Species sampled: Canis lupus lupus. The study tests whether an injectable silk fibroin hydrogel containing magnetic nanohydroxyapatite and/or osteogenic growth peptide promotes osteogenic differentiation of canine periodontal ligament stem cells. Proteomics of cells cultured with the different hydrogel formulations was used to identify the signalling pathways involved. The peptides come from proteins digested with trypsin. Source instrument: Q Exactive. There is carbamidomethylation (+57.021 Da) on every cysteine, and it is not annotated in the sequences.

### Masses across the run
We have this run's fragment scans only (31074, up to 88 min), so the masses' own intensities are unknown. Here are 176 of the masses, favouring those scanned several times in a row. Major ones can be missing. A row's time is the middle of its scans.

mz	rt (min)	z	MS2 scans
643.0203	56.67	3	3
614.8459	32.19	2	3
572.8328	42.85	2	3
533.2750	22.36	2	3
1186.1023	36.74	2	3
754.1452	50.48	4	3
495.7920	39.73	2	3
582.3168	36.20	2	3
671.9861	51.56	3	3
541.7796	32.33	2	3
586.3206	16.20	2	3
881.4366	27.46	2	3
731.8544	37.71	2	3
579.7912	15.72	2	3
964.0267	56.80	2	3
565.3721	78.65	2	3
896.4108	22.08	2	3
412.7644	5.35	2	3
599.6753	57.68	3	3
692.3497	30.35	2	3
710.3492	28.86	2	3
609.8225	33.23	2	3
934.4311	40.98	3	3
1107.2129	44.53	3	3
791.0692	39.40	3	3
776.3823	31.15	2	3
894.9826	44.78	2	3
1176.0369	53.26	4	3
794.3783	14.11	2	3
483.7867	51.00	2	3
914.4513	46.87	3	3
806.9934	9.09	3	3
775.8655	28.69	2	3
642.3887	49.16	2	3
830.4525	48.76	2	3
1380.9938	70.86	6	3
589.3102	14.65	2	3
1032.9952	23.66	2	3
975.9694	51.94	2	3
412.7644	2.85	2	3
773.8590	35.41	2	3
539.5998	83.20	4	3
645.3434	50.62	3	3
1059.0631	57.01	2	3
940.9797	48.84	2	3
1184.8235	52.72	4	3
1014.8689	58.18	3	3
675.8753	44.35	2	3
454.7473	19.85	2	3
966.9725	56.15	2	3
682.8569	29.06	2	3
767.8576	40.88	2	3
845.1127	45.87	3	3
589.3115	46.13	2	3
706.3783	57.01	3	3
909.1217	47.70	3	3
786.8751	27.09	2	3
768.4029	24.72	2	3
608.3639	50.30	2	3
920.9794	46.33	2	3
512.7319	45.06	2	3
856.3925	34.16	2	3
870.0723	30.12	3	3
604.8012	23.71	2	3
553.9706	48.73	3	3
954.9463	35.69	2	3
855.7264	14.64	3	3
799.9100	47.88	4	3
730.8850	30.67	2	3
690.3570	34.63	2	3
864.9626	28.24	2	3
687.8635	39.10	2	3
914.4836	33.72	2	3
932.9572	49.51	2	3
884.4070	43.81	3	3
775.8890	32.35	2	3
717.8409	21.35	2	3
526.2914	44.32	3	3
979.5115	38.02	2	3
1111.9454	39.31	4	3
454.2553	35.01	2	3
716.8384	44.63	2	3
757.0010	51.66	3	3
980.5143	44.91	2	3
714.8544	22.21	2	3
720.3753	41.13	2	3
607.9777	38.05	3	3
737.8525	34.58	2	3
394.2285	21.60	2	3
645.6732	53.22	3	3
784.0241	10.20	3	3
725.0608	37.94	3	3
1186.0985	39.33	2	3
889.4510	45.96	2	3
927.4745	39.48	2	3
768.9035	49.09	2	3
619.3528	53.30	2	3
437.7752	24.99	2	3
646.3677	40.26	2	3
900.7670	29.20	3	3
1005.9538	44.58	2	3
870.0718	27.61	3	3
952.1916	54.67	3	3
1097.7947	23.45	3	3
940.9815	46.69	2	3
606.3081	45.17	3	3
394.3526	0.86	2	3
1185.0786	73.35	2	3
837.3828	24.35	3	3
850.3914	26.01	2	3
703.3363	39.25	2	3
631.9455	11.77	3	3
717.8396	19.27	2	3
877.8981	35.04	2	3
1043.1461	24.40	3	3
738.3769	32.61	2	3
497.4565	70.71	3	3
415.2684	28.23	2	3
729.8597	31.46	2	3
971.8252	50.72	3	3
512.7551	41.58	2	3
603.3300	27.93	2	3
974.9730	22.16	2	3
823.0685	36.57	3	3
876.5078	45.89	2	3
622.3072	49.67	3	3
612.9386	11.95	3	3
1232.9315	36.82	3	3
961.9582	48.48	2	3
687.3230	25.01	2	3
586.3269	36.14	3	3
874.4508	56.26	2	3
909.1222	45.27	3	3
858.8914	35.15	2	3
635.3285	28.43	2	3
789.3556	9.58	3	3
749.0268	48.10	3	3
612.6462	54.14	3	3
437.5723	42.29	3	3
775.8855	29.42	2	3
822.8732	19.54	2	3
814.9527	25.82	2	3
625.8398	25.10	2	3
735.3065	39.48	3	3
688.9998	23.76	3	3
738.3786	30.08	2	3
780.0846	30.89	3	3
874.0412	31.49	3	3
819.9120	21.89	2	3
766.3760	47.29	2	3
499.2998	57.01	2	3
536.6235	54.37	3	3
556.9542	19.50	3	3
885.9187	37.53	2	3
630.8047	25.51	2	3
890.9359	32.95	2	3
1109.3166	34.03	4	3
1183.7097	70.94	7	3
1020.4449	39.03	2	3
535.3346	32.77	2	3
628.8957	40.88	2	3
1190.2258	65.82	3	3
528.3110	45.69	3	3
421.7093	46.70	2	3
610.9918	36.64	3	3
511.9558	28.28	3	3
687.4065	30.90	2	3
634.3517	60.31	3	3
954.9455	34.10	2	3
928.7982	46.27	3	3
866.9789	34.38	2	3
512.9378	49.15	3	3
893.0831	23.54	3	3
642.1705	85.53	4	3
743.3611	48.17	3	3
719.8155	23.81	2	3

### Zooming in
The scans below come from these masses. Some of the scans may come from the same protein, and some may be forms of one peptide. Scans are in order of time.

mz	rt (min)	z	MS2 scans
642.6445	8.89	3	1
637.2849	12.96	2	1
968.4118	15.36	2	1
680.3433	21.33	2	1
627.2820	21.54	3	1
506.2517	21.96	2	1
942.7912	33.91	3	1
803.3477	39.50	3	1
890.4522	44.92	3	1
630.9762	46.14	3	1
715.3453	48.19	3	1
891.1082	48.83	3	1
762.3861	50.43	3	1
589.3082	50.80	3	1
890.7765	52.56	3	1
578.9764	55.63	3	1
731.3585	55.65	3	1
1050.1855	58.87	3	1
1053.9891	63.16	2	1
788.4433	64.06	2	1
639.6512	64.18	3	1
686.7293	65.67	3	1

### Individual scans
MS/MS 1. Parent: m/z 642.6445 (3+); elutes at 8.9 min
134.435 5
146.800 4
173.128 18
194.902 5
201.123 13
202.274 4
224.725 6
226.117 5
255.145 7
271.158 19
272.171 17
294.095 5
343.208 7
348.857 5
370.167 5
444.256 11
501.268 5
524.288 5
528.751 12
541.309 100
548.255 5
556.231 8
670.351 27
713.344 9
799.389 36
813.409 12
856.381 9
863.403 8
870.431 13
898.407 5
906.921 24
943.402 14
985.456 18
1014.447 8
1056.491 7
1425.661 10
Rank 1: ISGDKPSGAQDAEEPTAPR - 99%
Peak assignments:
134.435 5 ?
146.800 4 ?
173.128 18 a2
194.902 5 ?
201.123 13 b2
202.274 4 ?
224.725 6 ?
226.117 5 ?
255.145 7 y2-NH3
271.158 19 y5++
272.171 17 y2
294.095 5 ?
343.208 7 y3
348.857 5 ?
370.167 5 ?
444.256 11 y4
501.268 5 b5
524.288 5 ?
528.751 12 b11++
541.309 100 y5
548.255 5 y10-H2O++
556.231 8 ?
670.351 27 y6
713.344 9 ?
799.389 36 y7
813.409 12 b9
856.381 9 ?
863.403 8 y17++
870.431 13 y8
898.407 5 y18-NH3++
906.921 24 y18++
943.402 14 ?
985.456 18 y9
1014.447 8 ?
1056.491 7 b11
1425.661 10 y14

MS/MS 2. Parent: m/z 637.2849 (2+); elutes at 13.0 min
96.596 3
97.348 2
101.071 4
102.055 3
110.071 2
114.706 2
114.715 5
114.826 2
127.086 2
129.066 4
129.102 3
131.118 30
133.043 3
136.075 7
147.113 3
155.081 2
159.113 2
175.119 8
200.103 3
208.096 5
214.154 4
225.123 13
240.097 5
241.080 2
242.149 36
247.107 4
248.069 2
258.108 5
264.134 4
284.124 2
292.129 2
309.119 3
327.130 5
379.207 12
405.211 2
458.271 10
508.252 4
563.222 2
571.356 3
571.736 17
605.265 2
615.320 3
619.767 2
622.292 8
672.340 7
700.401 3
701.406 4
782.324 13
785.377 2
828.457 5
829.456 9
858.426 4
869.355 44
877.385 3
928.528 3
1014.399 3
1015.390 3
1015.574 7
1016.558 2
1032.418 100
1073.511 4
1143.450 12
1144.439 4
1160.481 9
Rank 1: IQYSCNEGFR - 99%
Peak assignments:
96.596 3 ?
97.348 2 ?
101.071 4 Q immonium
102.055 3 E immonium
110.071 2 ?
114.706 2 ?
114.715 5 ?
114.826 2 ?
127.086 2 ?
129.066 4 ?
129.102 3 ?
131.118 30 ?
133.043 3 C(cam) immonium
136.075 7 Y immonium
147.113 3 ?
155.081 2 ?
159.113 2 ?
175.119 8 y1
200.103 3 ?
208.096 5 ?
214.154 4 a2
225.123 13 b2-NH3
240.097 5 ?
241.080 2 ?
242.149 36 b2
247.107 4 ?
248.069 2 int. SC
258.108 5 ?
264.134 4 int. QY-CO
284.124 2 ?
292.129 2 int. QY
309.119 3 ?
327.130 5 ?
379.207 12 y3
405.211 2 b3
458.271 10 ?
508.252 4 y4
563.222 2 ?
571.356 3 ?
571.736 17 y9-H2O++
605.265 2 y5-NH3
615.320 3 ?
619.767 2 ?
622.292 8 y5
672.340 7 ?
700.401 3 ?
701.406 4 ?
782.324 13 y6
785.377 2 ?
828.457 5 ?
829.456 9 ?
858.426 4 ?
869.355 44 y7
877.385 3 ?
928.528 3 ?
1014.399 3 y8-H2O
1015.390 3 y8-NH3
1015.574 7 ?
1016.558 2 ?
1032.418 100 y8
1073.511 4 ?
1143.450 12 y9-NH3
1144.439 4 ?
1160.481 9 y9

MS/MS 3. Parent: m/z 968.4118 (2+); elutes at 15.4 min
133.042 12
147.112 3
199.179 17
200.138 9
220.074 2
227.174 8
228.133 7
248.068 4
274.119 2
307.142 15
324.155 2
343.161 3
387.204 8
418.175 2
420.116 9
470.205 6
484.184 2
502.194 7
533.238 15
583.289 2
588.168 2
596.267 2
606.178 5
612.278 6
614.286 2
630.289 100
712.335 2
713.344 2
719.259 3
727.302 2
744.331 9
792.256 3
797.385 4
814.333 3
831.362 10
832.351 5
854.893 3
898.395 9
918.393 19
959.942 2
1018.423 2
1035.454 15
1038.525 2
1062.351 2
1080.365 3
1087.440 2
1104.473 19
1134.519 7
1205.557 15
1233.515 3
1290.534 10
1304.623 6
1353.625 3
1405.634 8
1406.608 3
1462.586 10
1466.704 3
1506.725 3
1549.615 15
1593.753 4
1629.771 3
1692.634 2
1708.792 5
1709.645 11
Rank 1: LICSGDGEWSSNPPECK - 99%
Peak assignments:
133.042 12 C(cam) immonium
147.112 3 y1
199.179 17 a2
200.138 9 ?
220.074 2 int. CS-CO
227.174 8 b2
228.133 7 ?
248.068 4 int. CS
274.119 2 int. IC
307.142 15 y2
324.155 2 int. PPE
343.161 3 ?
387.204 8 b3
418.175 2 y3-H2O
420.116 9 int. CSGD
470.205 6 ?
484.184 2 int. PPEC
502.194 7 ?
533.238 15 y4
583.289 2 ?
588.168 2 ?
596.267 2 ?
606.178 5 ?
612.278 6 y5-H2O
614.286 2 ?
630.289 100 y5
712.335 2 ?
713.344 2 ?
719.259 3 ?
727.302 2 y6-NH3
744.331 9 y6
792.256 3 ?
797.385 4 ?
814.333 3 b8-H2O
831.362 10 y7
832.351 5 b8
854.893 3 ?
898.395 9 ?
918.393 19 y8
959.942 2 ?
1018.423 2 b9
1035.454 15 ?
1038.525 2 ?
1062.351 2 ?
1080.365 3 ?
1087.440 2 b10-H2O
1104.473 19 y9
1134.519 7 ?
1205.557 15 ?
1233.515 3 y10
1290.534 10 y11
1304.623 6 ?
1353.625 3 ?
1405.634 8 ?
1406.608 3 ?
1462.586 10 y13
1466.704 3 ?
1506.725 3 ?
1549.615 15 y14
1593.753 4 ?
1629.771 3 ?
1692.634 2 ?
1708.792 5 ?
1709.645 11 y15

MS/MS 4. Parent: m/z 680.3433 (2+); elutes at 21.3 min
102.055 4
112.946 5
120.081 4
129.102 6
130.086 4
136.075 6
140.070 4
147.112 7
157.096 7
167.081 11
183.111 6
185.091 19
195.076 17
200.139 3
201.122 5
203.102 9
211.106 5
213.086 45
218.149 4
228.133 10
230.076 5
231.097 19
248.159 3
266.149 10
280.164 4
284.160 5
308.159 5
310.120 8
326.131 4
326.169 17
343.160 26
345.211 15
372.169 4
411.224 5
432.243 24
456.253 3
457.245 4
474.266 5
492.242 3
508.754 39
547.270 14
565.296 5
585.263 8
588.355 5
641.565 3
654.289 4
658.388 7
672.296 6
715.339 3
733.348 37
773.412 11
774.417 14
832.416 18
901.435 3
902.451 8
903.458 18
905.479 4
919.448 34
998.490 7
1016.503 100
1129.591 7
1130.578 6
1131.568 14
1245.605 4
Rank 1: ETLPSVWDSPTK - 99%
Peak assignments:
102.055 4 a1
112.946 5 ?
120.081 4 ?
129.102 6 y1-H2O
130.086 4 y1-NH3
136.075 6 ?
140.070 4 ?
147.112 7 y1
157.096 7 int. PS-CO
167.081 11 int. PS-H2O
183.111 6 ?
185.091 19 int. PS
195.076 17 ?
200.139 3 ?
201.122 5 ?
203.102 9 a2
211.106 5 ?
213.086 45 b2-H2O
218.149 4 ?
228.133 10 ?
230.076 5 ?
231.097 19 b2
248.159 3 y2
266.149 10 int. PSV-H2O
280.164 4 ?
284.160 5 int. PSV
308.159 5 ?
310.120 8 ?
326.131 4 ?
326.169 17 b3-H2O
343.160 26 ?
345.211 15 y3
372.169 4 ?
411.224 5 ?
432.243 24 y4
456.253 3 ?
457.245 4 ?
474.266 5 ?
492.242 3 ?
508.754 39 y9++
547.270 14 y5
565.296 5 y10++
585.263 8 int. PSVWD
588.355 5 ?
641.565 3 ?
654.289 4 ?
658.388 7 ?
672.296 6 int. PSVWDS
715.339 3 y6-H2O
733.348 37 y6
773.412 11 ?
774.417 14 ?
832.416 18 y7
901.435 3 y8-H2O
902.451 8 ?
903.458 18 ?
905.479 4 ?
919.448 34 y8
998.490 7 y9-H2O
1016.503 100 y9
1129.591 7 y10
1130.578 6 ?
1131.568 14 ?
1245.605 4 ?
Probably mixed in: LNDLEDALQQAK/2 at m/z 679.35, with y2 218.15, b2 228.13, b3 343.16, y4 474.27, y6 658.39, y7 773.41, y8 902.45

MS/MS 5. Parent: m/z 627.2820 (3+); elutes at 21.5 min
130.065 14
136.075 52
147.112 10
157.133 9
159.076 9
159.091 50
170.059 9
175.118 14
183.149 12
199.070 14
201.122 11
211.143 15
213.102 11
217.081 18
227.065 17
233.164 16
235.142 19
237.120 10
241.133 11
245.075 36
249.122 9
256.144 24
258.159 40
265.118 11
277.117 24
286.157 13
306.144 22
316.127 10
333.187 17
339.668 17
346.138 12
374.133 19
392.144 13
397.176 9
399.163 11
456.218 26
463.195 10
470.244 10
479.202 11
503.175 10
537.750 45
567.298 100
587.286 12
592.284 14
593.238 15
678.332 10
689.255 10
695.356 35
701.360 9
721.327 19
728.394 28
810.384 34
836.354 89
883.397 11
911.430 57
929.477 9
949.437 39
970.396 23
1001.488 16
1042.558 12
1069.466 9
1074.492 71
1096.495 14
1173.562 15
Rank 1: EDFEWVYTDQPHASR - 99%
Peak assignments:
130.065 14 ?
136.075 52 Y immonium
147.112 10 ?
157.133 9 ?
159.076 9 int. AS
159.091 50 W immonium
170.059 9 ?
175.118 14 y1
183.149 12 ?
199.070 14 ?
201.122 11 ?
211.143 15 ?
213.102 11 ?
217.081 18 a2
227.065 17 b2-H2O
233.164 16 ?
235.142 19 ?
237.120 10 int. YT-CO
241.133 11 ?
245.075 36 b2
249.122 9 int. FE-CO
256.144 24 ?
258.159 40 ?
265.118 11 int. YT
277.117 24 int. FE
286.157 13 ?
306.144 22 ?
316.127 10 int. EW
333.187 17 y3
339.668 17 y6-NH3++
346.138 12 ?
374.133 19 b3-H2O
392.144 13 b3
397.176 9 ?
399.163 11 ?
456.218 26 y8++
463.195 10 int. FEW
470.244 10 y4
479.202 11 ?
503.175 10 b4-H2O
537.750 45 y9++
567.298 100 y5
587.286 12 y10++
592.284 14 ?
593.238 15 ?
678.332 10 y6-NH3
689.255 10 b5-H2O
695.356 35 y6
701.360 9 ?
721.327 19 ?
728.394 28 ?
810.384 34 y7
836.354 89 ?
883.397 11 ?
911.430 57 y8
929.477 9 ?
949.437 39 ?
970.396 23 ?
1001.488 16 ?
1042.558 12 ?
1069.466 9 ?
1074.492 71 y9
1096.495 14 ?
1173.562 15 y10

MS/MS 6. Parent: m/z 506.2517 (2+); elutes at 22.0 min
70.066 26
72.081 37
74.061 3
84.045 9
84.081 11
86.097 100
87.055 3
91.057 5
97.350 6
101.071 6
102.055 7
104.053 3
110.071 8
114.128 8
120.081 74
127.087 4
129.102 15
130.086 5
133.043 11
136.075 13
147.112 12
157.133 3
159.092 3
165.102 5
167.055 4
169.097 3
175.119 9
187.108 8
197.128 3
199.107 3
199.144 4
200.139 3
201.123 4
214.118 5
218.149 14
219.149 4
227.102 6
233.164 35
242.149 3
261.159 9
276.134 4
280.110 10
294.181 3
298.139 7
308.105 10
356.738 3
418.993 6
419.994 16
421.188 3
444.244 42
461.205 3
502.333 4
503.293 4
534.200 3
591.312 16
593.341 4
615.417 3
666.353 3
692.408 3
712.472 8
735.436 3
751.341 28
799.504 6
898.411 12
Rank 1: LFCFPEAK - 99%
Peak assignments:
70.066 26 P immonium
72.081 37 ?
74.061 3 ?
84.045 9 E-H2O immonium
84.081 11 K-NH3 immonium
86.097 100 L/I immonium
87.055 3 ?
91.057 5 ?
97.350 6 ?
101.071 6 ?
102.055 7 E immonium
104.053 3 ?
110.071 8 ?
114.128 8 ?
120.081 74 F immonium
127.087 4 ?
129.102 15 y1-H2O
130.086 5 y1-NH3
133.043 11 C(cam) immonium
136.075 13 ?
147.112 12 y1
157.133 3 ?
159.092 3 ?
165.102 5 ?
167.055 4 ?
169.097 3 ?
175.119 9 ?
187.108 8 ?
197.128 3 ?
199.107 3 int. PE-CO
199.144 4 ?
200.139 3 y2-H2O
201.123 4 y2-NH3
214.118 5 ?
218.149 14 y2
219.149 4 ?
227.102 6 int. PE
233.164 35 a2
242.149 3 ?
261.159 9 b2
276.134 4 ?
280.110 10 int. FC-CO
294.181 3 ?
298.139 7 int. PEA
308.105 10 int. FC
356.738 3 ?
418.993 6 ?
419.994 16 ?
421.188 3 b3
444.244 42 y4
461.205 3 ?
502.333 4 ?
503.293 4 ?
534.200 3 int. CFPE
591.312 16 y5
593.341 4 ?
615.417 3 ?
666.353 3 ?
692.408 3 ?
712.472 8 ?
735.436 3 ?
751.341 28 y6
799.504 6 ?
898.411 12 y7

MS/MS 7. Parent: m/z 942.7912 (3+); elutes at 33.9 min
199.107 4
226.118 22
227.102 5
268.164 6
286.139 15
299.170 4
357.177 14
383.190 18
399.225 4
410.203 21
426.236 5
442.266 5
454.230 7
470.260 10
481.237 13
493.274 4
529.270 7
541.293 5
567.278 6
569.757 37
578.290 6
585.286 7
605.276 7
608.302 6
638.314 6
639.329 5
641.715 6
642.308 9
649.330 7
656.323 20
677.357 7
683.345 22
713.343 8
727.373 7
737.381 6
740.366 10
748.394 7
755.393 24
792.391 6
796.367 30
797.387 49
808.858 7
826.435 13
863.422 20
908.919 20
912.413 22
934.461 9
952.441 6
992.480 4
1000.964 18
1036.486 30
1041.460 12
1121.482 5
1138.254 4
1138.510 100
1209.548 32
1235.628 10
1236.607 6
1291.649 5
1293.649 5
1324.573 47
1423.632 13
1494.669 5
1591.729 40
Rank 1: GLDLADAVAPSPQPAVDAPEDGGPGPQER - 99%
Peak assignments:
199.107 4 int. PE-CO
226.118 22 int. PQ
227.102 5 int. PE
268.164 6 int. VAP
286.139 15 b3
299.170 4 ?
357.177 14 int. ADAV
383.190 18 int. PAVD
399.225 4 b4
410.203 21 int. PSPQ
426.236 5 ?
442.266 5 a5
454.230 7 int. PAVDA
470.260 10 b5
481.237 13 ?
493.274 4 int. PQPAV
529.270 7 y4
541.293 5 ?
567.278 6 b6-H2O
569.757 37 y11++
578.290 6 int. PSPQPA
585.286 7 b6
605.276 7 y12++
608.302 6 int. PQPAVD
638.314 6 b7-H2O
639.329 5 ?
641.715 6 ?
642.308 9 ?
649.330 7 ?
656.323 20 b7
677.357 7 ?
683.345 22 y6
713.343 8 ?
727.373 7 ?
737.381 6 b8-H2O
740.366 10 y7
748.394 7 ?
755.393 24 b8
792.391 6 ?
796.367 30 y16++
797.387 49 y8
808.858 7 ?
826.435 13 b9
863.422 20 ?
908.919 20 y18++
912.413 22 y9
934.461 9 ?
952.441 6 y19++
992.480 4 ?
1000.964 18 y20++
1036.486 30 y21++
1041.460 12 y10
1121.482 5 y11-NH3
1138.254 4 ?
1138.510 100 y11
1209.548 32 y12
1235.628 10 b13
1236.607 6 ?
1291.649 5 ?
1293.649 5 ?
1324.573 47 y13
1423.632 13 y14
1494.669 5 y15
1591.729 40 y16

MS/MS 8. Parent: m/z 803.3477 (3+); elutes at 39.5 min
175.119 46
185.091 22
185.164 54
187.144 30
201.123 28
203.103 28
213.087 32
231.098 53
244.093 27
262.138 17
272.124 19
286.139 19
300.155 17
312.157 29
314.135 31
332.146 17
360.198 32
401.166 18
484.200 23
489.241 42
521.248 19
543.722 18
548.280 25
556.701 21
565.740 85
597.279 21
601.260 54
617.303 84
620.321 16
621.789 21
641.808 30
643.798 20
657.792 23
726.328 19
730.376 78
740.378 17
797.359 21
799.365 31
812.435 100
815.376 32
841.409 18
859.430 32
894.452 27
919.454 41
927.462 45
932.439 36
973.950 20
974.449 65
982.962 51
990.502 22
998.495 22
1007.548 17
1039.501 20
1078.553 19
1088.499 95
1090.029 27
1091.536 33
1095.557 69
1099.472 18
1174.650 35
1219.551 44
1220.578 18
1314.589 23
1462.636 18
Rank 1: ETVGDLEAMNEMNDELQENAR - 99%
Peak assignments:
175.119 46 y1
185.091 22 ?
185.164 54 ?
187.144 30 ?
201.123 28 int. TV
203.103 28 a2
213.087 32 b2-H2O
231.098 53 b2
244.093 27 int. NE
262.138 17 ?
272.124 19 int. VGD
286.139 19 int. GDL
300.155 17 ?
312.157 29 b3-H2O
314.135 31 ?
332.146 17 ?
360.198 32 y3
401.166 18 ?
484.200 23 b5-H2O
489.241 42 y4
521.248 19 ?
543.722 18 ?
548.280 25 ?
556.701 21 ?
565.740 85 ?
597.279 21 b6-H2O
601.260 54 y10-H2O++
617.303 84 y5
620.321 16 ?
621.789 21 ?
641.808 30 ?
643.798 20 ?
657.792 23 ?
726.328 19 b7-H2O
730.376 78 y6
740.378 17 ?
797.359 21 p-H2O+++
799.365 31 ?
812.435 100 ?
815.376 32 b8
841.409 18 y7-H2O
859.430 32 y7
894.452 27 ?
919.454 41 ?
927.462 45 ?
932.439 36 ?
973.950 20 ?
974.449 65 y8
982.962 51 ?
990.502 22 ?
998.495 22 ?
1007.548 17 ?
1039.501 20 ?
1078.553 19 ?
1088.499 95 y9
1090.029 27 ?
1091.536 33 ?
1095.557 69 ?
1099.472 18 ?
1174.650 35 ?
1219.551 44 y10
1220.578 18 ?
1314.589 23 ?
1462.636 18 y12

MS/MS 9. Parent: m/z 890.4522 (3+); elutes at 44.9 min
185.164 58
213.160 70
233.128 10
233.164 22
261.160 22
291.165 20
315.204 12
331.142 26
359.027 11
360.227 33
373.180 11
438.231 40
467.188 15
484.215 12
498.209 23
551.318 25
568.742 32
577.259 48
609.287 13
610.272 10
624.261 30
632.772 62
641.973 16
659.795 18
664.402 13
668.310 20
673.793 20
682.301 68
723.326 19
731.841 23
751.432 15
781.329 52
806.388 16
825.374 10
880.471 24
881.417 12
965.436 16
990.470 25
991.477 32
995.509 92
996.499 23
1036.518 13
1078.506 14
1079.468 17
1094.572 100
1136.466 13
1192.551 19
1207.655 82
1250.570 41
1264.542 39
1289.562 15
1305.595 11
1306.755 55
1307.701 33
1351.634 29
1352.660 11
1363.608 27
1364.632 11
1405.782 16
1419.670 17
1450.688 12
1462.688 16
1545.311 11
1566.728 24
Rank 1: SCLHPGEPSNGQVVLVDESLLFGSK - 90%
Peak assignments:
185.164 58 int. VL-CO
213.160 70 int. VL
233.128 10 ?
233.164 22 int. LF-CO
261.160 22 int. LF
291.165 20 y3
315.204 12 ?
331.142 26 ?
359.027 11 ?
360.227 33 ?
373.180 11 ?
438.231 40 y4
467.188 15 ?
484.215 12 int. PSNGQ
498.209 23 b4
551.318 25 y5
568.742 32 b11++
577.259 48 b5-H2O
609.287 13 ?
610.272 10 ?
624.261 30 b12-NH3++
632.772 62 b12++
641.973 16 ?
659.795 18 ?
664.402 13 y6
668.310 20 ?
673.793 20 b13-NH3++
682.301 68 b13++
723.326 19 b14-NH3++
731.841 23 b14++
751.432 15 y7
781.329 52 b7
806.388 16 ?
825.374 10 ?
880.471 24 y8
881.417 12 ?
965.436 16 ?
990.470 25 ?
991.477 32 ?
995.509 92 y9
996.499 23 ?
1036.518 13 ?
1078.506 14 ?
1079.468 17 b10
1094.572 100 y10
1136.466 13 b11
1192.551 19 ?
1207.655 82 y11
1250.570 41 ?
1264.542 39 b12
1289.562 15 ?
1305.595 11 ?
1306.755 55 ?
1307.701 33 ?
1351.634 29 ?
1352.660 11 ?
1363.608 27 b13
1364.632 11 ?
1405.782 16 y13
1419.670 17 ?
1450.688 12 ?
1462.688 16 b14
1545.311 11 ?
1566.728 24 ?

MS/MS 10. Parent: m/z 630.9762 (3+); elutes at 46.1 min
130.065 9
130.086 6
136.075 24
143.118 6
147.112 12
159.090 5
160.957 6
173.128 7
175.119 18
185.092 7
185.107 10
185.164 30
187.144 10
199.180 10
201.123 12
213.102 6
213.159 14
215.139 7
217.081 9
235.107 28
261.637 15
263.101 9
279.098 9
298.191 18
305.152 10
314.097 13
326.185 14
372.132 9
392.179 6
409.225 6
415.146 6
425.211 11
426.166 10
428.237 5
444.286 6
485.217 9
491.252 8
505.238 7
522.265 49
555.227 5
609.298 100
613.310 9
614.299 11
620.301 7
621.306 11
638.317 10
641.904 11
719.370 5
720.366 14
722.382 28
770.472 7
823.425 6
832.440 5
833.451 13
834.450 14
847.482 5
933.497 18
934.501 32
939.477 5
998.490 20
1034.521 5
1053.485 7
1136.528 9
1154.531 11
Rank 1: VLYDFVTDDTISPYSR - 99%
Peak assignments:
130.065 9 ?
130.086 6 ?
136.075 24 Y immonium
143.118 6 ?
147.112 12 ?
159.090 5 ?
160.957 6 ?
173.128 7 int. VT-CO
175.119 18 y1
185.092 7 int. SP
185.107 10 ?
185.164 30 a2
187.144 10 int. TI-CO
199.180 10 ?
201.123 12 int. VT
213.102 6 ?
213.159 14 b2
215.139 7 int. TI
217.081 9 int. TD
235.107 28 int. DF-CO
261.637 15 y4++
263.101 9 int. DF
279.098 9 int. YD
298.191 18 ?
305.152 10 y5++
314.097 13 ?
326.185 14 ?
372.132 9 ?
392.179 6 int. LYD
409.225 6 ?
415.146 6 ?
425.211 11 y3
426.166 10 int. YDF
428.237 5 ?
444.286 6 ?
485.217 9 ?
491.252 8 b4
505.238 7 y4-NH3
522.265 49 y4
555.227 5 ?
609.298 100 y5
613.310 9 ?
614.299 11 ?
620.301 7 b5-H2O
621.306 11 ?
638.317 10 b5
641.904 11 ?
719.370 5 b6-H2O
720.366 14 ?
722.382 28 y6
770.472 7 ?
823.425 6 y7
832.440 5 ?
833.451 13 ?
834.450 14 ?
847.482 5 ?
933.497 18 ?
934.501 32 ?
939.477 5 ?
998.490 20 ?
1034.521 5 ?
1053.485 7 y9
1136.528 9 y10-H2O
1154.531 11 y10

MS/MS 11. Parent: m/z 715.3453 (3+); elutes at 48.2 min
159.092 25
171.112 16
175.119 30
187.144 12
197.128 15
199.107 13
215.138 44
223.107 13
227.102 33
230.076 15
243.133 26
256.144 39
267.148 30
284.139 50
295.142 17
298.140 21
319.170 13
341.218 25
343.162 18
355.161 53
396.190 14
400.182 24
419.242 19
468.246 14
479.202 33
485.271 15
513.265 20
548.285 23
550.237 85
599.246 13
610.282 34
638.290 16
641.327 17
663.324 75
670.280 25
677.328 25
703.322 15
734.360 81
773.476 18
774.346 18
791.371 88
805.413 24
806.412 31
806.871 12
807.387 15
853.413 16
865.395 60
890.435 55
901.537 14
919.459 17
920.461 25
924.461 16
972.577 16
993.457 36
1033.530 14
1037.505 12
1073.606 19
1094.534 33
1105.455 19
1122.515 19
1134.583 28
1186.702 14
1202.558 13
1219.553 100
Rank 1: GLNDLQPWPEQMAIACGSR via the M+1 peak - 99%
Peak assignments:
159.092 25 W immonium
171.112 16 b2
175.119 30 y1
187.144 12 ?
197.128 15 ?
199.107 13 int. PE-CO
215.138 44 ?
223.107 13 ?
227.102 33 int. PE
230.076 15 int. ND
243.133 26 ?
256.144 39 int. PW-CO
267.148 30 b3-H2O
284.139 50 int. PW
295.142 17 ?
298.140 21 ?
319.170 13 y3
341.218 25 ?
343.162 18 int. LND
355.161 53 int. PEQ
396.190 14 ?
400.182 24 b4
419.242 19 ?
468.246 14 ?
479.202 33 y4
485.271 15 a5
513.265 20 b5
548.285 23 ?
550.237 85 y5
599.246 13 ?
610.282 34 y11++
638.290 16 int. PWPEQ
641.327 17 b6
663.324 75 y6
670.280 25 ?
677.328 25 ?
703.322 15 y12++
734.360 81 y7
773.476 18 ?
774.346 18 ?
791.371 88 ?
805.413 24 ?
806.412 31 ?
806.871 12 y14-H2O++
807.387 15 ?
853.413 16 ?
865.395 60 y8
890.435 55 ?
901.537 14 ?
919.459 17 ?
920.461 25 ?
924.461 16 b8
972.577 16 ?
993.457 36 y9
1033.530 14 ?
1037.505 12 ?
1073.606 19 ?
1094.534 33 ?
1105.455 19 ?
1122.515 19 y10
1134.583 28 ?
1186.702 14 ?
1202.558 13 ?
1219.553 100 y11

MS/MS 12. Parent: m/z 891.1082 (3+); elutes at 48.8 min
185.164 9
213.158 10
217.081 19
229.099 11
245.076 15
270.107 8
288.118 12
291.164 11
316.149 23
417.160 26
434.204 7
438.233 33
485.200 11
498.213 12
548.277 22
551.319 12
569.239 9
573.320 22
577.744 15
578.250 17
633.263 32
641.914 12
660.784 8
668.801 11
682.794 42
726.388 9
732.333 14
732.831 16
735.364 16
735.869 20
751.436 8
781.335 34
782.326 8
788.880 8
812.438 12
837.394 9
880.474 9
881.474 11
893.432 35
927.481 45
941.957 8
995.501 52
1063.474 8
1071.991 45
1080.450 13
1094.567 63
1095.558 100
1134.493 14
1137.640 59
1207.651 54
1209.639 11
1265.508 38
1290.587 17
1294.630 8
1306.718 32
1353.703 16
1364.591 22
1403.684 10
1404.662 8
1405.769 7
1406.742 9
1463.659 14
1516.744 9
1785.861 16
Rank 1: SCLHPGEPSN(deam)GQVVLVDESLLFGSK via the M+1 peak - 90%
Peak assignments:
185.164 9 int. VL-CO
213.158 10 int. VL
217.081 19 int. ES
229.099 11 ?
245.076 15 int. DE
270.107 8 ?
288.118 12 ?
291.164 11 y3
316.149 23 ?
417.160 26 ?
434.204 7 ?
438.233 33 y4
485.200 11 int. PSN(deam)GQ
498.213 12 b4
548.277 22 ?
551.319 12 y5
569.239 9 b11++
573.320 22 ?
577.744 15 ?
578.250 17 ?
633.263 32 b12++
641.914 12 ?
660.784 8 ?
668.801 11 ?
682.794 42 b13++
726.388 9 ?
732.333 14 b14++
732.831 16 b14++ 13C
735.364 16 ?
735.869 20 ?
751.436 8 y7
781.335 34 b7
782.326 8 ?
788.880 8 b15++
812.438 12 ?
837.394 9 ?
880.474 9 y8
881.474 11 y8 13C
893.432 35 ?
927.481 45 ?
941.957 8 ?
995.501 52 y9
1063.474 8 ?
1071.991 45 ?
1080.450 13 b10
1094.567 63 y10
1095.558 100 ?
1134.493 14 ?
1137.640 59 ?
1207.651 54 y11
1209.639 11 ?
1265.508 38 b12
1290.587 17 ?
1294.630 8 ?
1306.718 32 y12
1353.703 16 ?
1364.591 22 b13
1403.684 10 ?
1404.662 8 ?
1405.769 7 y13
1406.742 9 ?
1463.659 14 b14
1516.744 9 ?
1785.861 16 ?

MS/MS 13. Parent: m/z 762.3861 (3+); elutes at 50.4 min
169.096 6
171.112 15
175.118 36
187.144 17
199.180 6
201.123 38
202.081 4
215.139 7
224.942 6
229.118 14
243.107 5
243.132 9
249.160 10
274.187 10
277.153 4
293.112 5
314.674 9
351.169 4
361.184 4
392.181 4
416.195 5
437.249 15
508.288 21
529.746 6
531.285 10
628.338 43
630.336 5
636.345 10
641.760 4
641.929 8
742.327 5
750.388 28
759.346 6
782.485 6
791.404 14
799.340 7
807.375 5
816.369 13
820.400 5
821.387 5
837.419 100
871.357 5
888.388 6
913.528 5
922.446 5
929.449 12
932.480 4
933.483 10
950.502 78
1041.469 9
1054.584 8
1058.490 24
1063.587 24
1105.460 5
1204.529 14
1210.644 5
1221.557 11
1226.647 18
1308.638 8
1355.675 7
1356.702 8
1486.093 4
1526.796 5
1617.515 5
Rank 1: AVMNSQQGIEYILSNQAYVR via the M+1 peak - 99%
Peak assignments:
169.096 6 ?
171.112 15 b2
175.118 36 y1
187.144 17 ?
199.180 6 ?
201.123 38 int. LS
202.081 4 int. NS
215.139 7 int. IE-CO
224.942 6 ?
229.118 14 ?
243.107 5 int. NQ
243.132 9 int. IE
249.160 10 int. YI-CO
274.187 10 y2
277.153 4 int. YI
293.112 5 int. EY
314.674 9 ?
351.169 4 ?
361.184 4 ?
392.181 4 ?
416.195 5 b4
437.249 15 y3
508.288 21 y4
529.746 6 ?
531.285 10 ?
628.338 43 ?
630.336 5 ?
636.345 10 y5
641.760 4 ?
641.929 8 ?
742.327 5 ?
750.388 28 y6
759.346 6 b7
782.485 6 ?
791.404 14 ?
799.340 7 b8-NH3
807.375 5 ?
816.369 13 b8
820.400 5 y7-NH3
821.387 5 ?
837.419 100 y7
871.357 5 ?
888.388 6 ?
913.528 5 ?
922.446 5 ?
929.449 12 b9
932.480 4 ?
933.483 10 y8-NH3
950.502 78 y8
1041.469 9 b10-NH3
1054.584 8 ?
1058.490 24 b10
1063.587 24 y9
1105.460 5 ?
1204.529 14 b11-NH3
1210.644 5 ?
1221.557 11 b11
1226.647 18 y10
1308.638 8 ?
1355.675 7 ?
1356.702 8 ?
1486.093 4 ?
1526.796 5 ?
1617.515 5 ?

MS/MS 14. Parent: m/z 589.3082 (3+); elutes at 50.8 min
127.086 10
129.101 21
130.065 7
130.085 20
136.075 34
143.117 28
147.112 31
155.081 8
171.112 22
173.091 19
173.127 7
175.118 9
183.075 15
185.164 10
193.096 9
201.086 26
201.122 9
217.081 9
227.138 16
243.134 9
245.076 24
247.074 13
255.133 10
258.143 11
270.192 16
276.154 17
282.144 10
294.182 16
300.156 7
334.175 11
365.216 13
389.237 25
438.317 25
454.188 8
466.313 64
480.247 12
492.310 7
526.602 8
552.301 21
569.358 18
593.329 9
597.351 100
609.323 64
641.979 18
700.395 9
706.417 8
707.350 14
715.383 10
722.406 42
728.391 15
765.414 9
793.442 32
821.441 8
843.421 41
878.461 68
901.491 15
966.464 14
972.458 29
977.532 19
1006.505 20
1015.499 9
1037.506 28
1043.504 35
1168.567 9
Rank 1: RLPVMMDEALGYLEK via the M+1 peak - 99%
Peak assignments:
127.086 10 b2-NH3++
129.101 21 y1-H2O
130.065 7 ?
130.085 20 y1-NH3
136.075 34 Y immonium
143.117 28 int. LG-CO
147.112 31 y1
155.081 8 ?
171.112 22 int. LG
173.091 19 int. EA-CO
173.127 7 ?
175.118 9 b3-H2O++
183.075 15 int. EA-H2O
185.164 10 ?
193.096 9 ?
201.086 26 int. EA
201.122 9 ?
217.081 9 int. DE-CO
227.138 16 ?
243.134 9 int. LE
245.076 24 int. DE
247.074 13 int. MD
255.133 10 ?
258.143 11 y2-H2O
270.192 16 b2
276.154 17 y2
282.144 10 ?
294.182 16 ?
300.156 7 ?
334.175 11 int. LGY
365.216 13 ?
389.237 25 y3
438.317 25 a4
454.188 8 ?
466.313 64 b4
480.247 12 ?
492.310 7 ?
526.602 8 ?
552.301 21 y4
569.358 18 a5
593.329 9 ?
597.351 100 b5
609.323 64 y5
641.979 18 ?
700.395 9 a6
706.417 8 ?
707.350 14 ?
715.383 10 ?
722.406 42 y6
728.391 15 b6
765.414 9 ?
793.442 32 y7
821.441 8 ?
843.421 41 b7
878.461 68 ?
901.491 15 ?
966.464 14 ?
972.458 29 b8
977.532 19 ?
1006.505 20 ?
1015.499 9 a9
1037.506 28 y9
1043.504 35 b9
1168.567 9 ?

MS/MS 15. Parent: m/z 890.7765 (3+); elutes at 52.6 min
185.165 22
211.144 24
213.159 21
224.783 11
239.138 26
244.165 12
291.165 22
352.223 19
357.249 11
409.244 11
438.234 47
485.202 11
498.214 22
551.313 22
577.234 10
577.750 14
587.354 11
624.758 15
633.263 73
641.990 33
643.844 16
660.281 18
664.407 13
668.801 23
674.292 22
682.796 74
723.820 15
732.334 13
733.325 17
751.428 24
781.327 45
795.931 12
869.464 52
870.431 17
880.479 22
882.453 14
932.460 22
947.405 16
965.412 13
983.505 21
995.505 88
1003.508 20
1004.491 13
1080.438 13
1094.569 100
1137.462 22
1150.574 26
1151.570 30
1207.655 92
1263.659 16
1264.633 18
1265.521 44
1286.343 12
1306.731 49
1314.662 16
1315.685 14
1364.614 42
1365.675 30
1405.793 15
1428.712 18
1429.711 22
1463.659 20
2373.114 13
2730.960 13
Compared with scan 9, this peptide measures about 0.97 Da heavier. Shared peaks include scan 9's y5, y6, y7, y8, y9, y10, y11 and y13. Shifted by that mass, divided by the ion's charge: scan 9's b10 to 1080.44, b11 to 1137.46, b12 to 1265.52, b12++ to 633.26, b13++ to 682.80.
Rank 1: SCLHPGEPSN(deam)GQVVLVDESLLFGSK - 99%
Peak assignments:
185.165 22 int. VL-CO
211.144 24 ?
213.159 21 int. VL
224.783 11 ?
239.138 26 ?
244.165 12 ?
291.165 22 y3
352.223 19 ?
357.249 11 ?
409.244 11 ?
438.234 47 y4
485.202 11 int. PSN(deam)GQ
498.214 22 b4
551.313 22 y5
577.234 10 ?
577.750 14 ?
587.354 11 ?
624.758 15 b12-NH3++
633.263 73 b12++
641.990 33 ?
643.844 16 ?
660.281 18 ?
664.407 13 y6
668.801 23 ?
674.292 22 b13-NH3++
682.796 74 b13++
723.820 15 b14-NH3++
732.334 13 b14++
733.325 17 ?
751.428 24 y7
781.327 45 b7
795.931 12 y15++
869.464 52 ?
870.431 17 ?
880.479 22 y8
882.453 14 ?
932.460 22 ?
947.405 16 b9-H2O
965.412 13 b9
983.505 21 ?
995.505 88 y9
1003.508 20 ?
1004.491 13 ?
1080.438 13 b10
1094.569 100 y10
1137.462 22 b11
1150.574 26 ?
1151.570 30 ?
1207.655 92 y11
1263.659 16 ?
1264.633 18 ?
1265.521 44 b12
1286.343 12 ?
1306.731 49 y12
1314.662 16 ?
1315.685 14 ?
1364.614 42 ?
1365.675 30 ?
1405.793 15 y13
1428.712 18 ?
1429.711 22 ?
1463.659 20 b14
2373.114 13 ?
2730.960 13 ?

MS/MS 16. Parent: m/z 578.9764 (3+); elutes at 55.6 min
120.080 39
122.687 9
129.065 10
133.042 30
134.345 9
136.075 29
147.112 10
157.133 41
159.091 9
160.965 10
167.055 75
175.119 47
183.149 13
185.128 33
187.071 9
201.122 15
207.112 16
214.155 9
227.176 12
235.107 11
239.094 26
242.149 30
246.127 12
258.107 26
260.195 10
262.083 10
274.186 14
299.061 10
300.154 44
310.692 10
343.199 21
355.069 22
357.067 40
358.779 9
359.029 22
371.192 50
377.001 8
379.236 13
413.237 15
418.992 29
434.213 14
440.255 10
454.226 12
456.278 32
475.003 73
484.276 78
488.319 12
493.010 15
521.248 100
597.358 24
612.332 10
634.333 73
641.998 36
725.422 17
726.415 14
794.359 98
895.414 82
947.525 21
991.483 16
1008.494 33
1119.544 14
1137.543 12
Rank 1: IADALLQLTCISCVR via the M+2 peak - 99%
Peak assignments:
120.080 39 ?
122.687 9 ?
129.065 10 ?
133.042 30 C(cam) immonium
134.345 9 ?
136.075 29 ?
147.112 10 ?
157.133 41 a2
159.091 9 ?
160.965 10 ?
167.055 75 ?
175.119 47 y1
183.149 13 ?
185.128 33 b2
187.071 9 int. AD
201.122 15 int. IS
207.112 16 ?
214.155 9 int. LQ-CO
227.176 12 int. LL
235.107 11 ?
239.094 26 ?
242.149 30 int. LQ
246.127 12 ?
258.107 26 int. ADA
260.195 10 ?
262.083 10 int. TC
274.186 14 y2
299.061 10 ?
300.154 44 b3
310.692 10 ?
343.199 21 a4
355.069 22 ?
357.067 40 ?
358.779 9 ?
359.029 22 ?
371.192 50 b4
377.001 8 ?
379.236 13 ?
413.237 15 int. DALL
418.992 29 ?
434.213 14 y3
440.255 10 ?
454.226 12 ?
456.278 32 a5
475.003 73 ?
484.276 78 b5
488.319 12 ?
493.010 15 ?
521.248 100 y4
597.358 24 b6
612.332 10 ?
634.333 73 y5
641.998 36 ?
725.422 17 b7
726.415 14 ?
794.359 98 y6
895.414 82 y7
947.525 21 ?
991.483 16 ?
1008.494 33 y8
1119.544 14 ?
1137.543 12 ?

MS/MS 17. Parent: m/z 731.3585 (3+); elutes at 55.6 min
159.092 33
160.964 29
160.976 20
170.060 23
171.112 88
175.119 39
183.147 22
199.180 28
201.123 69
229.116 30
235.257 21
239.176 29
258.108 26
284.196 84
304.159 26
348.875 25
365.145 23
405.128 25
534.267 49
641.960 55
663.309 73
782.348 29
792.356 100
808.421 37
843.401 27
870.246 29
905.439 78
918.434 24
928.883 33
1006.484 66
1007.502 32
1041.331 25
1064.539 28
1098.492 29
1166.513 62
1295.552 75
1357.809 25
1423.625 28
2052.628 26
Rank 1: AVLLASDVQECTLEEMVER - 99%
Peak assignments:
159.092 33 ?
160.964 29 ?
160.976 20 ?
170.060 23 ?
171.112 88 b2
175.119 39 y1
183.147 22 ?
199.180 28 ?
201.123 69 int. VE-CO
229.116 30 int. VE
235.257 21 ?
239.176 29 ?
258.108 26 int. QE
284.196 84 b3
304.159 26 y2
348.875 25 ?
365.145 23 ?
405.128 25 ?
534.267 49 y4
641.960 55 ?
663.309 73 y5
782.348 29 ?
792.356 100 y6
808.421 37 ?
843.401 27 ?
870.246 29 ?
905.439 78 y7
918.434 24 ?
928.883 33 ?
1006.484 66 y8
1007.502 32 ?
1041.331 25 ?
1064.539 28 ?
1098.492 29 ?
1166.513 62 y9
1295.552 75 y10
1357.809 25 ?
1423.625 28 y11
2052.628 26 ?

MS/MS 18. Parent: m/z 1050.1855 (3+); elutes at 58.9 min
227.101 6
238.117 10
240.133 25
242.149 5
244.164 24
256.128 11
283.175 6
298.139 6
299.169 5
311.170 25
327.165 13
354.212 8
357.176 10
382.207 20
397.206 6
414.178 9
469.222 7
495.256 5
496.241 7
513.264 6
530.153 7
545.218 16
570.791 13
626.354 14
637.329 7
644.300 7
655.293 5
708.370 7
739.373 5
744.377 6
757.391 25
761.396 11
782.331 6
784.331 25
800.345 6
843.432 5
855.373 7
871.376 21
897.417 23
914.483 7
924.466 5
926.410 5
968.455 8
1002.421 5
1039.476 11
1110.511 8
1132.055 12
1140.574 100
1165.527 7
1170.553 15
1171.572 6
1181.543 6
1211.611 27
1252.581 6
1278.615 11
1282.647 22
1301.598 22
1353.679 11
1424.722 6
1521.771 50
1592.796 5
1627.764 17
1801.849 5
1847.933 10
Rank 1: IQDVGLMPMGGAMPSAAPAAAAPEAVEEEIPK - 99%
Peak assignments:
227.101 6 int. PE
238.117 10 int. PSA-H2O
240.133 25 int. AAP
242.149 5 b2
244.164 24 y2
256.128 11 int. PSA
283.175 6 ?
298.139 6 int. APE
299.169 5 y5-H2O++
311.170 25 int. AAPA
327.165 13 int. PSAA
354.212 8 ?
357.176 10 b3
382.207 20 int. PAAAA
397.206 6 int. PEAV
414.178 9 int. PMGGA
469.222 7 ?
495.256 5 b5-H2O
496.241 7 b5-NH3
513.264 6 b5
530.153 7 ?
545.218 16 int. PMGGAM
570.791 13 y10++
626.354 14 b6
637.329 7 ?
644.300 7 ?
655.293 5 int. PEAVEE
708.370 7 ?
739.373 5 b7-H2O
744.377 6 y6
757.391 25 b7
761.396 11 y15++
782.331 6 ?
784.331 25 ?
800.345 6 ?
843.432 5 y7
855.373 7 ?
871.376 21 ?
897.417 23 ?
914.483 7 y8
924.466 5 y19++
926.410 5 ?
968.455 8 b9-NH3
1002.421 5 ?
1039.476 11 ?
1110.511 8 ?
1132.055 12 ?
1140.574 100 y10
1165.527 7 ?
1170.553 15 b12
1171.572 6 ?
1181.543 6 ?
1211.611 27 y11
1252.581 6 ?
1278.615 11 ?
1282.647 22 y12
1301.598 22 b13
1353.679 11 y13
1424.722 6 y14
1521.771 50 y15
1592.796 5 y16
1627.764 17 b17
1801.849 5 ?
1847.933 10 y19

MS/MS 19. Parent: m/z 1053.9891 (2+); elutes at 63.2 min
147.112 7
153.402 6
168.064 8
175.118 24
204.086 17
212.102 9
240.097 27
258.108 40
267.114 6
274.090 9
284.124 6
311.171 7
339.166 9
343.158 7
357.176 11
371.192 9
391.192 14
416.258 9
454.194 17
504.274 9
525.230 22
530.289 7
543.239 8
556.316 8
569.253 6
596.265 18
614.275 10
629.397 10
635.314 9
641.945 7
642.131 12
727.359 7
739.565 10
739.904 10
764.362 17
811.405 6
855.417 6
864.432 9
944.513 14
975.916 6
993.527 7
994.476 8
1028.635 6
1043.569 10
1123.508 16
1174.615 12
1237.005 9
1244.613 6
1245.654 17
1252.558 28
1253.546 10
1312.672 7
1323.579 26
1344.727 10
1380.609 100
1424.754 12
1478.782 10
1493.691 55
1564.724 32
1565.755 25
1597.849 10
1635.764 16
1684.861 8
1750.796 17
Rank 1: EQVDAALGAEEMVEMLTDR - 99%
Peak assignments:
147.112 7 ?
153.402 6 ?
168.064 8 ?
175.118 24 y1
204.086 17 ?
212.102 9 ?
240.097 27 b2-H2O
258.108 40 b2
267.114 6 ?
274.090 9 ?
284.124 6 ?
311.171 7 ?
339.166 9 b3-H2O
343.158 7 int. QVD
357.176 11 b3
371.192 9 int. DAAL
391.192 14 y3
416.258 9 ?
454.194 17 b4-H2O
504.274 9 y4
525.230 22 b5-H2O
530.289 7 ?
543.239 8 b5
556.316 8 ?
569.253 6 ?
596.265 18 b6-H2O
614.275 10 b6
629.397 10 ?
635.314 9 y5
641.945 7 ?
642.131 12 ?
727.359 7 b7
739.565 10 ?
739.904 10 ?
764.362 17 y6
811.405 6 ?
855.417 6 b9
864.432 9 ?
944.513 14 ?
975.916 6 ?
993.527 7 ?
994.476 8 y8
1028.635 6 ?
1043.569 10 ?
1123.508 16 y9
1174.615 12 ?
1237.005 9 ?
1244.613 6 ?
1245.654 17 ?
1252.558 28 y10
1253.546 10 ?
1312.672 7 ?
1323.579 26 y11
1344.727 10 ?
1380.609 100 y12
1424.754 12 ?
1478.782 10 ?
1493.691 55 y13
1564.724 32 y14
1565.755 25 ?
1597.849 10 ?
1635.764 16 y15
1684.861 8 ?
1750.796 17 y16

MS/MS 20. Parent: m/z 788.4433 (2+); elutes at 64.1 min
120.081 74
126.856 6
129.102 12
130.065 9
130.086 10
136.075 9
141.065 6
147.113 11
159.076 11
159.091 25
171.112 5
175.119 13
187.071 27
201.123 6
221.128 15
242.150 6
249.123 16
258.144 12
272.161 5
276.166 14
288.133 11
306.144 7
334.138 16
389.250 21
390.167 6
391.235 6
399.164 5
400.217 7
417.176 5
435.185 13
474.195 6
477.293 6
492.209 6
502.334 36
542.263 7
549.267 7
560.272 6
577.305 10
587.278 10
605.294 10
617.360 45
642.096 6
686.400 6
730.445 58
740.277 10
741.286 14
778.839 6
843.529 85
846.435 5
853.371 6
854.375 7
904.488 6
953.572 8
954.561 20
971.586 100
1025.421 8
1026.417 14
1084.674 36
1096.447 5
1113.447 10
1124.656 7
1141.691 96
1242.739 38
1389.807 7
Rank 1: GEFTGLQLLDILTR - 99%
Peak assignments:
120.081 74 F immonium
126.856 6 ?
129.102 12 ?
130.065 9 ?
130.086 10 ?
136.075 9 ?
141.065 6 ?
147.113 11 ?
159.076 11 a2
159.091 25 ?
171.112 5 int. GL
175.119 13 y1
187.071 27 b2
201.123 6 ?
221.128 15 int. FT-CO
242.150 6 int. LQ
249.123 16 int. FT
258.144 12 ?
272.161 5 int. TGL
276.166 14 y2
288.133 11 ?
306.144 7 a3
334.138 16 b3
389.250 21 y3
390.167 6 ?
391.235 6 ?
399.164 5 ?
400.217 7 int. TGLQ
417.176 5 b4-H2O
435.185 13 b4
474.195 6 b5-H2O
477.293 6 y8-H2O++
492.209 6 b5
502.334 36 y4
542.263 7 ?
549.267 7 ?
560.272 6 ?
577.305 10 ?
587.278 10 b6-H2O
605.294 10 b6
617.360 45 y5
642.096 6 ?
686.400 6 y12-H2O++
730.445 58 y6
740.277 10 ?
741.286 14 ?
778.839 6 ?
843.529 85 y7
846.435 5 b8
853.371 6 ?
854.375 7 ?
904.488 6 ?
953.572 8 y8-H2O
954.561 20 y8-NH3
971.586 100 y8
1025.421 8 ?
1026.417 14 ?
1084.674 36 y9
1096.447 5 ?
1113.447 10 ?
1124.656 7 y10-NH3
1141.691 96 y10
1242.739 38 y11
1389.807 7 y12

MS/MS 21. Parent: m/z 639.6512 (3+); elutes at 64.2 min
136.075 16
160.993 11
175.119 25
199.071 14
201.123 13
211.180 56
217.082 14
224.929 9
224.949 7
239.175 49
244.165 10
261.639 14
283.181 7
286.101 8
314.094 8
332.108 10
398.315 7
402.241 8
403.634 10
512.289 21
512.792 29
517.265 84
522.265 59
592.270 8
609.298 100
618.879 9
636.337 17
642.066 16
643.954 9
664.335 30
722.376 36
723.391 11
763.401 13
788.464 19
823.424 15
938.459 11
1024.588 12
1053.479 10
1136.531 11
Compared with scan 10, this peptide measures about 26.03 Da heavier. The peaks in common include scan 10's y1, y4, y4++, y5, y6, y7 and y9. Shifted by that mass: scan 10's b4 to 517.27, b5 to 664.34.
Rank 1: (+26)-VLYDFVTDDTISPYSR - 90%
Peak assignments:
136.075 16 Y immonium
160.993 11 ?
175.119 25 y1
199.071 14 int. TD-H2O
201.123 13 int. VT
211.180 56 a2
217.082 14 int. TD
224.929 9 ?
224.949 7 ?
239.175 49 b2
244.165 10 ?
261.639 14 y4++
283.181 7 ?
286.101 8 ?
314.094 8 ?
332.108 10 int. TDD
398.315 7 ?
402.241 8 b3
403.634 10 ?
512.289 21 ?
512.792 29 ?
517.265 84 b4
522.265 59 y4
592.270 8 y5-NH3
609.298 100 y5
618.879 9 ?
636.337 17 a5
642.066 16 ?
643.954 9 ?
664.335 30 b5
722.376 36 y6
723.391 11 ?
763.401 13 b6
788.464 19 ?
823.424 15 y7
938.459 11 y8
1024.588 12 ?
1053.479 10 y9
1136.531 11 y10-H2O

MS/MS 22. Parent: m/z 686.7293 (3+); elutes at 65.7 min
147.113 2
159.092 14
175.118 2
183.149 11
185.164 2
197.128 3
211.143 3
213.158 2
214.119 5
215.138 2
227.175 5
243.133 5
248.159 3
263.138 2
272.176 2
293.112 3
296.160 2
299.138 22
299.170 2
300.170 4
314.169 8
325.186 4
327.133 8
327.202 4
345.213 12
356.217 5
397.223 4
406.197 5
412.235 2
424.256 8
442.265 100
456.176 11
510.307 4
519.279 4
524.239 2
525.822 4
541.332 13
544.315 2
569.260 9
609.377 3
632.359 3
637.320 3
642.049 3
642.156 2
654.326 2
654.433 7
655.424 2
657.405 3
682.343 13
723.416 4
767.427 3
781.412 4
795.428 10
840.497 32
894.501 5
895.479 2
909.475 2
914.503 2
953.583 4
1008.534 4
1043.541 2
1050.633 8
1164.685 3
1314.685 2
Rank 1: YYELLLVNPIWLVPPTK - 99%
Peak assignments:
147.113 2 y1
159.092 14 W immonium
175.118 2 ?
183.149 11 int. PI-CO
185.164 2 int. LV-CO
197.128 3 int. VP
211.143 3 int. PI
213.158 2 int. LV
214.119 5 int. VN
215.138 2 int. EL-CO
227.175 5 int. LL
243.133 5 int. EL
248.159 3 y2
263.138 2 ?
272.176 2 int. IW-CO
293.112 3 int. YE
296.160 2 int. PPT
299.138 22 a2
299.170 2 ?
300.170 4 int. IW
314.169 8 ?
325.186 4 int. NPI
327.133 8 b2
327.202 4 y3-H2O
345.213 12 y3
356.217 5 int. ELL
397.223 4 int. PIW
406.197 5 int. YEL
412.235 2 y7-NH3++
424.256 8 y4-H2O
442.265 100 y4
456.176 11 b3
510.307 4 int. PIWL
519.279 4 int. YELL
524.239 2 ?
525.822 4 y9++
541.332 13 y5
544.315 2 ?
569.260 9 b4
609.377 3 int. PIWLV
632.359 3 ?
637.320 3 ?
642.049 3 ?
642.156 2 ?
654.326 2 ?
654.433 7 ?
655.424 2 ?
657.405 3 ?
682.343 13 b5
723.416 4 ?
767.427 3 ?
781.412 4 ?
795.428 10 b6
840.497 32 y7
894.501 5 b7
895.479 2 ?
909.475 2 ?
914.503 2 ?
953.583 4 y8
1008.534 4 b8
1043.541 2 ?
1050.633 8 y9
1164.685 3 y10
1314.685 2 ?

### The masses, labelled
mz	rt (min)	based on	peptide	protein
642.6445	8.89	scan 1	ISGDKPSGAQDAEEPTAPR	Inverted formin 2 (A0A8C0MC85)
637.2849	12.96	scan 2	IQYSCNEGFR	Sushi domain-containing protein (A0A8C0NTR5)
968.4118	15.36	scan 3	LICSGDGEWSSNPPECK	Sushi domain-containing protein (A0A8C0NTR5)
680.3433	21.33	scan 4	ETLPSVWDSPTK	ALG5
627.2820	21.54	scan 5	EDFEWVYTDQPHASR	DEGS1
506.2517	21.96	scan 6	LFCFPEAK	Inverted formin 2 (A0A8C0MC85)
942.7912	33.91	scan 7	GLDLADAVAPSPQPAVDAPEDGGPGPQER	Inverted formin 2 (A0A8C0MC85)
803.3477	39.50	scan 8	ETVGDLEAMNEMNDELQENAR	DCTN1
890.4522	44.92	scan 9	SCLHPGEPSNGQVVLVDESLLFGSK	Sushi domain-containing protein (A0A8C0NTR5)
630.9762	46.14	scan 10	VLYDFVTDDTISPYSR	DEGS1
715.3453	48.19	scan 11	GLNDLQPWPEQMAIACGSR via the M+1 peak	ALG5
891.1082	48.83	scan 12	SCLHPGEPSN(deam)GQVVLVDESLLFGSK via the M+1 peak	Sushi domain-containing protein (A0A8C0NTR5)
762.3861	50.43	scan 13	AVMNSQQGIEYILSNQAYVR via the M+1 peak	Inverted formin 2 (A0A8C0MC85)
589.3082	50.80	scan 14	RLPVMMDEALGYLEK via the M+1 peak	ALG5
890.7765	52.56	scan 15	SCLHPGEPSN(deam)GQVVLVDESLLFGSK	Sushi domain-containing protein (A0A8C0NTR5)
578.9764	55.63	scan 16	IADALLQLTCISCVR via the M+2 peak	Inverted formin 2 (A0A8C0MC85)
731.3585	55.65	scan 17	AVLLASDVQECTLEEMVER	Inverted formin 2 (A0A8C0MC85)
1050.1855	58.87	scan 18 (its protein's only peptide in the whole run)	IQDVGLMPMGGAMPSAAPAAAAPEAVEEEIPK	MRPL12 (rests on one peptide)
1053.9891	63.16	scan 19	EQVDAALGAEEMVEMLTDR	DCTN1
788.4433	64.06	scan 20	GEFTGLQLLDILTR	Inverted formin 2 (A0A8C0MC85)
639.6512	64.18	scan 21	(+26)-VLYDFVTDDTISPYSR	DEGS1
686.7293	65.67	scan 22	YYELLLVNPIWLVPPTK	CLCC1

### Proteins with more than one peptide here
- Scans 1, 6, 7, 13, 16, 17 and 20: 7 peptides of Inverted formin 2 (A0A8C0MC85). These scans cover residues 124-158, 251-264, 354-372, 615-622, 1079-1107 and 1149-1167 of its 1281 residues.
- Scans 2, 3, 9, 12 and 15: 3 peptides of Sushi domain-containing protein (A0A8C0NTR5). These scans cover residues 391-425 and 504-520 of its 709 residues.
- Scans 4, 11 and 14: 3 peptides of Dolichyl-phosphate beta-glucosyltransferase (ALG5, A0A8C0S4S5). These scans cover residues 54-65, 79-93 and 179-197 of its 324 residues.
- Scans 5, 10 and 21: 2 peptides of Sphingolipid delta(4)-desaturase DES1 (DEGS1, A0A8C0SPX9). These scans cover residues 8-22 and 296-311 of its 323 residues.
- Scans 8 and 19: 2 peptides of Dynactin subunit 1 (DCTN1, A0A8C0SKK4). These scans cover residues 428-446 and 459-479 of its 1281 residues.